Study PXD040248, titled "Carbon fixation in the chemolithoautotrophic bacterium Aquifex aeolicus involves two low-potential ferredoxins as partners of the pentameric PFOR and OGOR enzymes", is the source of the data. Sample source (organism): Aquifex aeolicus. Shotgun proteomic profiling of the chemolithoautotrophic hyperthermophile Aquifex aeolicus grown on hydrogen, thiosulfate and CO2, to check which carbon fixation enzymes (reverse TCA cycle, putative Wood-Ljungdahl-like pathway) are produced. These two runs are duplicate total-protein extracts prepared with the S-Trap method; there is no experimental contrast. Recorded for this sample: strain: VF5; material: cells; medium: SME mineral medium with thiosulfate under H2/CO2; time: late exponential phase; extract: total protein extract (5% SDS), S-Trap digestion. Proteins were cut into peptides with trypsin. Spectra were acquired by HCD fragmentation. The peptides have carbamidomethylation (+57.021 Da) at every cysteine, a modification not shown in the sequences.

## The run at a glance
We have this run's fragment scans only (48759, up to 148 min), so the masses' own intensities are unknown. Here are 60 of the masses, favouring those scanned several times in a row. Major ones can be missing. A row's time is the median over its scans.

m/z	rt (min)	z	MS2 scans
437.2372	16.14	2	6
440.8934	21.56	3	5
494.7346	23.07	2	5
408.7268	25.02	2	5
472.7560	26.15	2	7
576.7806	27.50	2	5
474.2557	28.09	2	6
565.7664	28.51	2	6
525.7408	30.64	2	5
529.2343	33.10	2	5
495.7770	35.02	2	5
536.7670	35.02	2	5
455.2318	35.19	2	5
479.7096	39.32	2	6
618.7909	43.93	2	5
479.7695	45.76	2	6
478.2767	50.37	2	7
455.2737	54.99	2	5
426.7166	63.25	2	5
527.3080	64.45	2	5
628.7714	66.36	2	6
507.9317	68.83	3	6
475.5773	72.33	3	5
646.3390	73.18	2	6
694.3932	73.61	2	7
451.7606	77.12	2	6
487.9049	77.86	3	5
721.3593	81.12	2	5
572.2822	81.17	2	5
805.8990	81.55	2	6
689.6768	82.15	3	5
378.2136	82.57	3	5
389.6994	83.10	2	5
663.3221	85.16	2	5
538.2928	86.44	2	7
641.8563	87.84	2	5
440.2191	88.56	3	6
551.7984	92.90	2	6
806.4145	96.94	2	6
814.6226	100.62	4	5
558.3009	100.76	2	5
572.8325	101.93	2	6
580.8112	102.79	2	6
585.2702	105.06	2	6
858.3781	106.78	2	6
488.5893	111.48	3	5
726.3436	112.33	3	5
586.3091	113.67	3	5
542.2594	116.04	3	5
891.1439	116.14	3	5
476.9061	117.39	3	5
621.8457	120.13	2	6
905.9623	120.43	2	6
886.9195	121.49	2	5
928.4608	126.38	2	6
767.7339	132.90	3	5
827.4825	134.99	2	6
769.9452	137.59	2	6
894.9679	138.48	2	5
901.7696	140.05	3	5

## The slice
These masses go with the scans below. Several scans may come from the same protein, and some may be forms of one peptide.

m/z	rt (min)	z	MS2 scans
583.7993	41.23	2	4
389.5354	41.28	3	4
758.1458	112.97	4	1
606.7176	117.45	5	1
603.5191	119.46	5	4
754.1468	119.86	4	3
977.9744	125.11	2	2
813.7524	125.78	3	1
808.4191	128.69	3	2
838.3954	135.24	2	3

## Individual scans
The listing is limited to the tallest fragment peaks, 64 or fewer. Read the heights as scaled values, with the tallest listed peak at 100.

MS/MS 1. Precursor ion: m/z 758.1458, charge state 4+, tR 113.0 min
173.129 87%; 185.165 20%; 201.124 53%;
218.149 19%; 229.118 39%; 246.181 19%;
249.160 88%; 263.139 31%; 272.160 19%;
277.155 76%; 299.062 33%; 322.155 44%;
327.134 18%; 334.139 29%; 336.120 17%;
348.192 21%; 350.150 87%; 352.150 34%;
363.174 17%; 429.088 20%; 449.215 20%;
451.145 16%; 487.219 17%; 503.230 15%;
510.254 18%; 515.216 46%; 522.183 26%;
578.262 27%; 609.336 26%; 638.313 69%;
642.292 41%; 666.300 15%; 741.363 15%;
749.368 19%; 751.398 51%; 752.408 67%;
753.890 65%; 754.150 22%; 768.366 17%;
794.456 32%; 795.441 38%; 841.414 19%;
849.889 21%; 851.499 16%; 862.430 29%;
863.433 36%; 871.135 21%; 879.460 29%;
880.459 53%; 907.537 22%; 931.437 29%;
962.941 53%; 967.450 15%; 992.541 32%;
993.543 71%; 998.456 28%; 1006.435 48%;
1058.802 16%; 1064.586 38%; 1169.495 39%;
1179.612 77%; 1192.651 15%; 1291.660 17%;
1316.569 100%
Annotated peaks: 246.181 y(2); 609.336 y(5); 794.456 y(7); 907.537 y(8); 871.135 y(25)^3+; 272.160 b(3); 841.414 b(16)^2+; 753.890 precursor-NH3^4+
Top hit: IGTM[Oxidation]EVESALVSHPDVAEAAVIGKPHEVK
Assignment confidence: strong, 90%
Protein: Acetyl-coenzyme A synthetase c-terminal (acs', O67871)

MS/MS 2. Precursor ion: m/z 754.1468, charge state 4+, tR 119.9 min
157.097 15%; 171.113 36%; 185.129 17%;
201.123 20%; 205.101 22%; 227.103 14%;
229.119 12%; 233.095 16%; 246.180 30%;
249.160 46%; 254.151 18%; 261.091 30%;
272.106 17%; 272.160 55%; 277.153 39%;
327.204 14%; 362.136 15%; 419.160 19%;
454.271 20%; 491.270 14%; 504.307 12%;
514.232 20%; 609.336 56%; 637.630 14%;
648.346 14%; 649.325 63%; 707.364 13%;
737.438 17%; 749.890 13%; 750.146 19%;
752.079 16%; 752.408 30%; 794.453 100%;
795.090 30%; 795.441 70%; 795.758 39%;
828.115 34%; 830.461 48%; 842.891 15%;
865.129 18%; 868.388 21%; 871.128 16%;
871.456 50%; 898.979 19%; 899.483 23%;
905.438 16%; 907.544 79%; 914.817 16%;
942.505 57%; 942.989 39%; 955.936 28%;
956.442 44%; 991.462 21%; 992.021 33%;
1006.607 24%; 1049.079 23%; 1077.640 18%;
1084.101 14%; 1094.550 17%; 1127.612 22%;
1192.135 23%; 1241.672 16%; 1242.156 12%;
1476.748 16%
Against scan 1, this peptide measures about 16.00 Da lighter. Shared peaks include that scan's b(3), y(2), y(5), y(7), y(8) and y(25)^3+.
Annotated peaks: 246.180 y(2); 609.336 y(5); 737.438 y(6); 794.453 y(7); 907.544 y(8); 454.271 y(8)^2+; 1006.607 y(9); 1077.640 y(10); 830.461 y(16)^2+; 898.979 y(17)^2+; 942.505 y(18)^2+; 1084.101 y(21)^2+; 1127.612 y(22)^2+; 752.079 y(22)^3+; 1192.135 y(23)^2+; 795.090 y(23)^3+; 1241.672 y(24)^2+; 828.115 y(24)^3+; 871.128 y(25)^3+; 914.817 y(26)^3+; 171.113 b(2); 272.160 b(3); 254.151 b(3)-H2O; 514.232 b(5)-H2O; 749.890 precursor-NH3^4+; 185.129 int. AL; 201.123 int. EV-CO; 205.101 int. TM-CO; 229.119 int. EV; 233.095 int. TM; 261.091 int. ME; 362.136 int. TME; 419.160 int. GTME; 750.146 precursor-NH3^4+ isotope; 752.408 y(22)^3+ isotope; 899.483 y(17)^2+ isotope
Top hit: IGTMEVESALVSHPDVAEAAVIGKPHEVK
Assignment confidence: very strong, 99%
Protein: Acetyl-coenzyme A synthetase c-terminal (acs', O67871)

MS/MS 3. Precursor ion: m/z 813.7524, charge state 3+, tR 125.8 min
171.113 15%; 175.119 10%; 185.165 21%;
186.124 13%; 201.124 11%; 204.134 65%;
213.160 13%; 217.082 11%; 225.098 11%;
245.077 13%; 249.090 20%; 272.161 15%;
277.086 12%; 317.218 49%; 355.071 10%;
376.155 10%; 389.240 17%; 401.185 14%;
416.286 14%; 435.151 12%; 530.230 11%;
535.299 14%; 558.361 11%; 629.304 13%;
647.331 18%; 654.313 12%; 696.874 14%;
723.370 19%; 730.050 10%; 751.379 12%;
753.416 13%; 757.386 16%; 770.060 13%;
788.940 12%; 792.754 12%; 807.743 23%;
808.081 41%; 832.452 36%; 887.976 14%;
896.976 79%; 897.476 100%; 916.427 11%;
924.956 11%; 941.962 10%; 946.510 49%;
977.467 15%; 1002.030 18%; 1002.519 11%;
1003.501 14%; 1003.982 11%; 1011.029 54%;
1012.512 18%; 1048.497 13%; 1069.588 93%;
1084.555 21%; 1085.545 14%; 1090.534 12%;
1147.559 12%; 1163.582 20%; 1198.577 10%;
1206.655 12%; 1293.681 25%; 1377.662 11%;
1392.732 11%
Relative to scan 1, this peptide measures about 590.32 Da lighter. The peaks in common include that scan's b(3). Moved by the same mass: scan 1's y(7) to 204.134 (y(2) here), y(8) to 317.218 (y(3) here).
Annotated peaks: 204.134 y(2); 317.218 y(3); 416.286 y(4); 558.361 y(6); 1069.588 y(11); 535.299 y(11)^2+; 1206.655 y(12); 1293.681 y(13); 696.874 y(14)^2+; 753.416 y(15)^2+; 788.940 y(16)^2+; 832.452 y(17)^2+; 896.976 y(18)^2+; 946.510 y(19)^2+; 1011.029 y(20)^2+; 1084.555 y(21)^2+; 723.370 y(21)^3+; 1163.582 y(23)^2+; 171.113 b(2); 272.161 b(3); 186.124 y(2)-H2O; 887.976 y(18)-H2O^2+; 1002.030 y(20)-H2O^2+; 1002.519 y(20)-NH3^2+; 401.185 b(4)-H2O; 530.230 b(5)-H2O; 807.743 precursor-H2O^3+; 808.081 precursor-NH3^3+; 185.165 int. LV-CO; 213.160 int. LV; 217.082 int. ES; 225.098 int. SH; 249.090 int. TM[Oxidation]; 277.086 int. M[Oxidation]E; 376.155 int. M[Oxidation]EV; 435.151 int. GTM[Oxidation]E; 897.476 y(18)^2+ isotope
Top hit: IGTM[Oxidation]EVESALVSHPDVAEAAVIGK
Assignment confidence: very strong, 99%
Protein: Acetyl-coenzyme A synthetase c-terminal (acs', O67871)

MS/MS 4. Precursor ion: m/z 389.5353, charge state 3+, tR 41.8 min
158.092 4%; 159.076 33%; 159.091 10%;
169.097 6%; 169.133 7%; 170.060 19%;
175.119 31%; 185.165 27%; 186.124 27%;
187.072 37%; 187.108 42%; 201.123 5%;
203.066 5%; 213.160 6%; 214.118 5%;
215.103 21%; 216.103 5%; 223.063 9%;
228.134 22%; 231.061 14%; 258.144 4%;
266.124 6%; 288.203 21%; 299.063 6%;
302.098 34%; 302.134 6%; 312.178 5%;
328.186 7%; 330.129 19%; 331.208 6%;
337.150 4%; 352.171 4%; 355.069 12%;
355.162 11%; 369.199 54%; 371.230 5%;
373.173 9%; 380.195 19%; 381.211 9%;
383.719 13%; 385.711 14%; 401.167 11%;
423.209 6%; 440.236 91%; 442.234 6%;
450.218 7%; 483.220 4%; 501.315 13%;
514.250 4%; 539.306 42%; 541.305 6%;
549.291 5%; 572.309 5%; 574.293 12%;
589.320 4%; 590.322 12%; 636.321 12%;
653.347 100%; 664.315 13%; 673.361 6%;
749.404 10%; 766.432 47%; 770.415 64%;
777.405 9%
Annotated peaks: 175.119 y(1); 312.178 y(2); 369.199 y(3); 440.236 y(4); 539.306 y(5); 653.347 y(6); 766.432 y(7); 383.719 y(7)^2+; 187.072 b(2); 302.098 b(3); 401.167 b(4); 514.250 b(5); 158.092 y(1)-NH3; 352.171 y(3)-NH3; 423.209 y(4)-NH3; 636.321 y(6)-NH3; 749.404 y(7)-NH3; 159.076 a(2); 373.173 a(4); 185.165 int. VI-CO; 186.124 int. NV-CO; 187.108 int. DV-CO; 203.066 int. DD-CO; 213.160 int. VI; 214.118 int. NV; 215.103 int. DV; 228.134 int. IN; 231.061 int. DD; 266.124 int. AGH; 328.186 int. DVI; 330.129 int. DDV; 216.103 int. DV isotope
Top hit: ADDVINVAGHR
Assignment confidence: very strong, 99%
Protein: Acetyl-coenzyme A synthetase c-terminal (acs', O67871)

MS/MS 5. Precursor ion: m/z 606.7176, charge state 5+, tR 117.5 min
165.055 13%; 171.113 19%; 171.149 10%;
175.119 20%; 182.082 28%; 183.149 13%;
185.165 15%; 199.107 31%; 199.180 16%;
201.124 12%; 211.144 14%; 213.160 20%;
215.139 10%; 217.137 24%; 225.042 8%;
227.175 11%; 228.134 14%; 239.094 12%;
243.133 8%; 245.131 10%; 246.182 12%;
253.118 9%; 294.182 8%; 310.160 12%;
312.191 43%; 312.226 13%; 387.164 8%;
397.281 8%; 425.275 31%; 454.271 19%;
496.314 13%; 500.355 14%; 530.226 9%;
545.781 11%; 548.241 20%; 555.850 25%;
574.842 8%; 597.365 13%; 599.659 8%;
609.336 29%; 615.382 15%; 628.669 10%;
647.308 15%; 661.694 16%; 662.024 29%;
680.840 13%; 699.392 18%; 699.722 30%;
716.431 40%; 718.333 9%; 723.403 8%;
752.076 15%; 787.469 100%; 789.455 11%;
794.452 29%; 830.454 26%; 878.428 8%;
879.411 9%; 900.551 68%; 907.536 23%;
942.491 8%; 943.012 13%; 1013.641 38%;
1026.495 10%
The same neutral mass as scan 1, at another charge, but 4 min later. The peaks in common include scan 1's y(2), y(5), y(7) and y(8).
Annotated peaks: 246.182 y(2); 609.336 y(5); 794.452 y(7); 907.536 y(8); 454.271 y(8)^2+; 574.842 y(11)^2+; 830.454 y(16)^2+; 599.659 y(17)^3+; 628.669 y(18)^3+; 661.694 y(19)^3+; 699.392 y(20)^3+; 752.076 y(22)^3+; 171.113 b(2); 548.241 b(5); 647.308 b(6); 530.226 b(5)-H2O; 662.024 y(19)^3+ isotope; 699.722 y(20)^3+ isotope
Top hit: IGTM[Oxidation]EVESALVSHPDVAEAAVIGKPHEVK
Assignment confidence: very strong, 99%
Protein: Acetyl-coenzyme A synthetase c-terminal (acs', O67871)

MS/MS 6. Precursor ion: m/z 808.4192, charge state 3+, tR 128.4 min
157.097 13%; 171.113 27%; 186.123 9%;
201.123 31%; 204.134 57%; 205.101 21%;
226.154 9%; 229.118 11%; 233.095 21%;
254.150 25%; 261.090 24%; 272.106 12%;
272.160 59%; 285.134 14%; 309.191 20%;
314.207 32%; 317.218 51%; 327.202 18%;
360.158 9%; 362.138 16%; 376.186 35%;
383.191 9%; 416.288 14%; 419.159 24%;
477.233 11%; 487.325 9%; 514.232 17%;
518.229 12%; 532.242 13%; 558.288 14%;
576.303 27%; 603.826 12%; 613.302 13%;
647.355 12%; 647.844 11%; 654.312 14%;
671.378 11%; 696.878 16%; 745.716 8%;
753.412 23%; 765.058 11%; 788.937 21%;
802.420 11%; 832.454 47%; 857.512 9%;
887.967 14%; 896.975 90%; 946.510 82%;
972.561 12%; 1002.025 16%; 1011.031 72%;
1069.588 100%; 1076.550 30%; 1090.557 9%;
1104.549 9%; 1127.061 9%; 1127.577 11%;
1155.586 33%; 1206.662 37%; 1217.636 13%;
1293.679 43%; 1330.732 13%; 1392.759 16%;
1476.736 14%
Against scan 3, this peptide measures about 16.00 Da lighter. Recurring here: scan 3's y(13), y(14)^2+, y(15)^2+, y(16)^2+, y(17)^2+, y(18)^2+, y(19)^2+ and y(20)^2+. Moved by the same mass, divided by the ion's charge: that scan's y(21)^2+ to 1076.550, y(23)^2+ to 1155.586.
Annotated peaks: 204.134 y(2); 317.218 y(3); 416.288 y(4); 487.325 y(5); 857.512 y(9); 1069.588 y(11); 603.826 y(12)^2+; 1293.679 y(13); 1392.759 y(14); 696.878 y(14)^2+; 753.412 y(15)^2+; 788.937 y(16)^2+; 832.454 y(17)^2+; 896.975 y(18)^2+; 946.510 y(19)^2+; 1011.031 y(20)^2+; 1076.550 y(21)^2+; 1155.586 y(23)^2+; 171.113 b(2); 272.160 b(3); 532.242 b(5); 186.123 y(2)-H2O; 887.967 y(18)-H2O^2+; 1002.025 y(20)-H2O^2+; 254.150 b(3)-H2O; 514.232 b(5)-H2O; 613.302 b(6)-H2O; 802.420 precursor-H2O^3+; 201.123 int. EV-CO; 205.101 int. TM-CO; 229.118 int. EV; 233.095 int. TM; 261.090 int. ME; 360.158 int. MEV; 362.138 int. TME; 383.191 int. PDVA; 419.159 int. GTME
Top hit: IGTMEVESALVSHPDVAEAAVIGK
Assignment confidence: very strong, 99%
Protein: Acetyl-coenzyme A synthetase c-terminal (acs', O67871)

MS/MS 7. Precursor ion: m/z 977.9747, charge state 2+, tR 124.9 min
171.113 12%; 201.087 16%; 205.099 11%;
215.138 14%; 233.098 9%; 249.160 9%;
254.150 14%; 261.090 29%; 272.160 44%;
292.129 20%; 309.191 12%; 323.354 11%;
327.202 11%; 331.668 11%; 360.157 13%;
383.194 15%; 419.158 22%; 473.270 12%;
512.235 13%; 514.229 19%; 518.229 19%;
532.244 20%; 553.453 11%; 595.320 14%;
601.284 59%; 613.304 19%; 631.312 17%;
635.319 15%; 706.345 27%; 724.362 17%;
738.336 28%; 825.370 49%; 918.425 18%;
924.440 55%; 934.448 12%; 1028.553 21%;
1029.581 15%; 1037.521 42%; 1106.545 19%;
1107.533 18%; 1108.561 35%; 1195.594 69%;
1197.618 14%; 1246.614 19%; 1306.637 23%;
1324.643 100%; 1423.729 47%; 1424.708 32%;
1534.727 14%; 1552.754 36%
Against scan 6, the neutral mass is about 468.30 Da lighter. The peaks in common include scan 6's b(2), b(3) and b(5). Shifted by that mass: that scan's y(11) to 601.284 (y(6) here), y(13) to 825.370 (y(8) here), y(14) to 924.440 (y(9) here).
Annotated peaks: 601.284 y(6); 738.336 y(7); 825.370 y(8); 924.440 y(9); 1037.521 y(10); 1108.561 y(11); 1195.594 y(12); 1324.643 y(13); 1423.729 y(14); 1552.754 y(15); 171.113 b(2); 272.160 b(3); 532.244 b(5); 631.312 b(6); 918.425 b(9); 201.087 y(2)-H2O; 1306.637 y(13)-H2O; 1534.727 y(15)-H2O; 254.150 b(3)-H2O; 514.229 b(5)-H2O; 613.304 b(6)-H2O; 205.099 int. TM-CO; 233.098 int. TM; 261.090 int. ME; 360.157 int. MEV; 383.194 int. PDVA; 419.158 int. GTME; 512.235 int. PDVAE
Top hit: IGTMEVESALVSHPDVAEA
Assignment confidence: very strong, 99%
Protein: Acetyl-coenzyme A synthetase c-terminal (acs', O67871)

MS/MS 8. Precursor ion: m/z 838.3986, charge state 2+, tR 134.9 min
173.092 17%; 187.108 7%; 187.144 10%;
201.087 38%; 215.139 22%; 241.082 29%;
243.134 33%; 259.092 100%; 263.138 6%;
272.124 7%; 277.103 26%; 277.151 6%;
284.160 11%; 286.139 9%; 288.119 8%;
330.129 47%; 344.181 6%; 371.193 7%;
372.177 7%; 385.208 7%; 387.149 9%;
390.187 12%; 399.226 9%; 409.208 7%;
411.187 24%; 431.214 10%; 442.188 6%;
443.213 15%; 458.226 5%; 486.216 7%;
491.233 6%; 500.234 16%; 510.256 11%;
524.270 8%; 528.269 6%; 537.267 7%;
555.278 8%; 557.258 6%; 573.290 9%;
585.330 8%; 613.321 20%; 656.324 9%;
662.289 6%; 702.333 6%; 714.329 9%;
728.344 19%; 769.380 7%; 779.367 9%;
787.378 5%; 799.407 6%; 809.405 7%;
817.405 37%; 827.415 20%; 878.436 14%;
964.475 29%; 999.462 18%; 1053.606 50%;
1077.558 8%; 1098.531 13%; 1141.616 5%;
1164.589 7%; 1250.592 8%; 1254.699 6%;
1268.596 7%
Annotated peaks: 277.103 y(2); 390.187 y(3); 491.233 y(4); 201.087 b(2); 330.129 b(3); 443.213 b(4); 500.234 b(5); 613.321 b(6); 728.344 b(7); 827.415 b(8); 999.462 b(10); 1098.531 b(11); 259.092 y(2)-H2O; 372.177 y(3)-H2O; 809.405 b(8)-H2O; 1268.596 b(13)-H2O; 173.092 a(2); 187.108 int. VS; 187.144 int. TL-CO; 215.139 int. TL; 243.134 int. EL; 272.124 int. DVG; 286.139 int. GLD; 344.181 int. TLE; 371.193 int. VGDV; 385.208 int. GLDV; 387.149 int. DVGD; 399.226 int. LGLD; 431.214 int. STLE
Top hit: AEELGLDVGDVSTLEE
Assignment confidence: very strong, 99%
Protein: Acetyl-coenzyme A synthetase c-terminal (acs', O67871)
Apparently also in the isolation window: TADVAGDGTTTATVLAQAIFHEGLR, charge 3, m/z 839.10; its peaks: 288.119 b(3); 458.226 b(5); 1141.616 y(10); 1254.699 y(11)

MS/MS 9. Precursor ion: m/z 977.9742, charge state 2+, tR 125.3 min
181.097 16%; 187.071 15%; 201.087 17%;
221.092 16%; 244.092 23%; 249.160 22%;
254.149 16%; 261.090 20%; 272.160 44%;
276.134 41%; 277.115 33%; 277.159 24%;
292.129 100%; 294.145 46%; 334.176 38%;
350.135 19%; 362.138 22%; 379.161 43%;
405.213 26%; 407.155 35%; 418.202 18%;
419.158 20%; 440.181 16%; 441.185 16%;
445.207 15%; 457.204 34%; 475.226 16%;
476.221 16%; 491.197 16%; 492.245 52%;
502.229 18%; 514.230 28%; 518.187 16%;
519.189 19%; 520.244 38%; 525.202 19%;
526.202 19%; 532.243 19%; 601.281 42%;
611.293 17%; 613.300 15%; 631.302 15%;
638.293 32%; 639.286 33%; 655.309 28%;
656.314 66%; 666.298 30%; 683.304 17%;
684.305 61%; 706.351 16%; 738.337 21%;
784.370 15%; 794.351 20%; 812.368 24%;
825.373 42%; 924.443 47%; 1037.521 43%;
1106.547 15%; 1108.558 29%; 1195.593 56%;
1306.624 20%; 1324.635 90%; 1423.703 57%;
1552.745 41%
The same precursor as scan 7 and at about the same time. Recurring here: that scan's y(8), y(9), y(10), y(11), y(12), y(13), y(14) and y(15).
Annotated peaks: 601.281 y(6); 738.337 y(7); 825.373 y(8); 924.443 y(9); 1037.521 y(10); 1108.558 y(11); 1195.593 y(12); 1324.635 y(13); 1423.703 y(14); 1552.745 y(15); 272.160 b(3); 532.243 b(5); 201.087 y(2)-H2O; 1306.624 y(13)-H2O; 254.149 b(3)-H2O; 514.230 b(5)-H2O; 613.300 b(6)-H2O; 362.138 int. TME; 419.158 int. GTME
Top hit: IGTMEVESALVSHPDVAEA
Assignment confidence: very strong, 99%
Protein: Acetyl-coenzyme A synthetase c-terminal (acs', O67871)

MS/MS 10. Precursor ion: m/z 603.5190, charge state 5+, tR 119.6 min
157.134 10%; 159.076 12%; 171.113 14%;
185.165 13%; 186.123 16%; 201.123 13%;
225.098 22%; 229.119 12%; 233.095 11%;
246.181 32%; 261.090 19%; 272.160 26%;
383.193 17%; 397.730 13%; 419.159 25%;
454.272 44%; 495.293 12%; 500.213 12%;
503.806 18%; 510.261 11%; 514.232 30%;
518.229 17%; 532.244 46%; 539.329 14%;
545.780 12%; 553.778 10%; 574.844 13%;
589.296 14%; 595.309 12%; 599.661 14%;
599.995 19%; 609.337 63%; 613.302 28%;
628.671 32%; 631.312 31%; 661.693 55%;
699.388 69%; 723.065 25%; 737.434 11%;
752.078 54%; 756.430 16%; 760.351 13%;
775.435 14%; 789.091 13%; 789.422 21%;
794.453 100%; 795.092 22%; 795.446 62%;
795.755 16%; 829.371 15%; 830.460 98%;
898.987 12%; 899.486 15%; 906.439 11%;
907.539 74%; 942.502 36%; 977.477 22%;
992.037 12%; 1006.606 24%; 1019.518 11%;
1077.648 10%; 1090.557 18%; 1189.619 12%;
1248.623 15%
Same neutral mass as scan 2, in a different charge state and at about the same time. The peaks in common include scan 2's y(8)^2+, y(9), y(10), y(16)^2+, y(17)^2+, y(18)^2+, y(22)^3+ and y(23)^3+.
Annotated peaks: 246.181 y(2); 609.337 y(5); 737.434 y(6); 794.453 y(7); 397.730 y(7)^2+; 907.539 y(8); 454.272 y(8)^2+; 1006.606 y(9); 503.806 y(9)^2+; 1077.648 y(10); 539.329 y(10)^2+; 574.844 y(11)^2+; 830.460 y(16)^2+; 898.987 y(17)^2+; 599.661 y(17)^3+; 942.502 y(18)^2+; 628.671 y(18)^3+; 992.037 y(19)^2+; 661.693 y(19)^3+; 699.388 y(20)^3+; 723.065 y(21)^3+; 752.078 y(22)^3+; 795.092 y(23)^3+; 171.113 b(2); 272.160 b(3); 532.244 b(5); 631.312 b(6); 760.351 b(7); 495.293 y(9)-NH3^2+; 514.232 b(5)-H2O; 613.302 b(6)-H2O; 829.371 b(8)-H2O; 159.076 int. GT; 186.123 int. GK; 201.123 int. EV-CO; 225.098 int. SH; 229.119 int. EV; 233.095 int. TM; 261.090 int. ME; 383.193 int. PDVA; 419.159 int. GTME; 599.995 y(17)^3+ isotope; 899.486 y(17)^2+ isotope
Top hit: IGTMEVESALVSHPDVAEAAVIGKPHEVK
Assignment confidence: very strong, 99%
Protein: Acetyl-coenzyme A synthetase c-terminal (acs', O67871)

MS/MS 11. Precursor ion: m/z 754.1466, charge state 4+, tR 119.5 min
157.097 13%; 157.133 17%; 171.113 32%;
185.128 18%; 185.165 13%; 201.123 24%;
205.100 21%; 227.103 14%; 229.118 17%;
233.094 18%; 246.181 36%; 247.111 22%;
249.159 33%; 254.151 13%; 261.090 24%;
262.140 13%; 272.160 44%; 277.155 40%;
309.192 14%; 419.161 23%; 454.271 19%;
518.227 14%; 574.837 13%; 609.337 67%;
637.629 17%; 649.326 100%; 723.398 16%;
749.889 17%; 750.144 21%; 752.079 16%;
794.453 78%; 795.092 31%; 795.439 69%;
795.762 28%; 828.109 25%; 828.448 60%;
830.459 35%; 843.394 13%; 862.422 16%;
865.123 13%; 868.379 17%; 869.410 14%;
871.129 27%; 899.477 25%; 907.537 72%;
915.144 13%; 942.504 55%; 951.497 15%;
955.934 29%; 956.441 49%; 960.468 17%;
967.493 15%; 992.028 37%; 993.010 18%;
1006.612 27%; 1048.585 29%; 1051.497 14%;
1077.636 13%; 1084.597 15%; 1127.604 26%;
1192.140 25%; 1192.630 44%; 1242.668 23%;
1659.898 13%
Same precursor as scan 2 and at about the same time. Recurring here: scan 2's y(16)^2+, y(18)^2+, y(22)^2+, y(22)^3+, y(23)^2+, y(23)^3+, y(24)^3+ and y(25)^3+.
Annotated peaks: 246.181 y(2); 609.337 y(5); 794.453 y(7); 907.537 y(8); 454.271 y(8)^2+; 1006.612 y(9); 1077.636 y(10); 574.837 y(11)^2+; 1659.898 y(16); 830.459 y(16)^2+; 942.504 y(18)^2+; 992.028 y(19)^2+; 1048.585 y(20)^2+; 1127.604 y(22)^2+; 752.079 y(22)^3+; 1192.140 y(23)^2+; 795.092 y(23)^3+; 828.109 y(24)^3+; 871.129 y(25)^3+; 967.493 y(28)^3+; 171.113 b(2); 272.160 b(3); 254.151 b(3)-H2O; 749.889 precursor-NH3^4+; 157.133 int. AL-CO; 185.128 int. AL; 201.123 int. EV-CO; 205.100 int. TM-CO; 229.118 int. EV; 233.094 int. TM; 261.090 int. ME; 419.161 int. GTME; 750.144 precursor-NH3^4+ isotope; 828.448 y(24)^3+ isotope
Top hit: IGTMEVESALVSHPDVAEAAVIGKPHEVK
Assignment confidence: very strong, 99%
Protein: Acetyl-coenzyme A synthetase c-terminal (acs', O67871)

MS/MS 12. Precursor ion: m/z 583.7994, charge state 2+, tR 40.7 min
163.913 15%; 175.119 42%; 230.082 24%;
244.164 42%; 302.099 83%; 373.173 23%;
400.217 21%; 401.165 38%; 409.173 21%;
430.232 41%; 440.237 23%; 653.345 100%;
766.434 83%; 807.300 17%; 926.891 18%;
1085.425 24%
Same neutral mass as scan 4, at another charge. The peaks in common include that scan's b(3), b(4), y(1), y(4), y(6) and y(7).
Annotated peaks: 175.119 y(1); 440.237 y(4); 653.345 y(6); 766.434 y(7); 302.099 b(3); 401.165 b(4); 373.173 a(4)
Top hit: ADDVINVAGHR
Assignment confidence: very strong, 99%
Protein: Acetyl-coenzyme A synthetase c-terminal (acs', O67871)

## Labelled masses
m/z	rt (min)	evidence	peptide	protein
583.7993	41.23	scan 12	ADDVINVAGHR	acs'
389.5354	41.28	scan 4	ADDVINVAGHR	acs'
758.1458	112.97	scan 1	IGTM[Oxidation]EVESALVSHPDVAEAAVIGKPHEVK	acs'
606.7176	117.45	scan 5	IGTM[Oxidation]EVESALVSHPDVAEAAVIGKPHEVK	acs'
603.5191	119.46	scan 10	IGTMEVESALVSHPDVAEAAVIGKPHEVK	acs'
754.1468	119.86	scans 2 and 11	IGTMEVESALVSHPDVAEAAVIGKPHEVK	acs'
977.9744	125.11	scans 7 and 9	IGTMEVESALVSHPDVAEA	acs'
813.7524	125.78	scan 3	IGTM[Oxidation]EVESALVSHPDVAEAAVIGK	acs'
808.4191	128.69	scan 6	IGTMEVESALVSHPDVAEAAVIGK	acs'
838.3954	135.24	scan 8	AEELGLDVGDVSTLEE	acs'

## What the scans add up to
- Scans 1, 2, 3, 4, 5, 6, 7, 8, 9, 10, 11 and 12: 5 peptides of Acetyl-coenzyme A synthetase c-terminal (acs', O67871). These scans cover residues 20-59 and 121-136 of its 136 residues.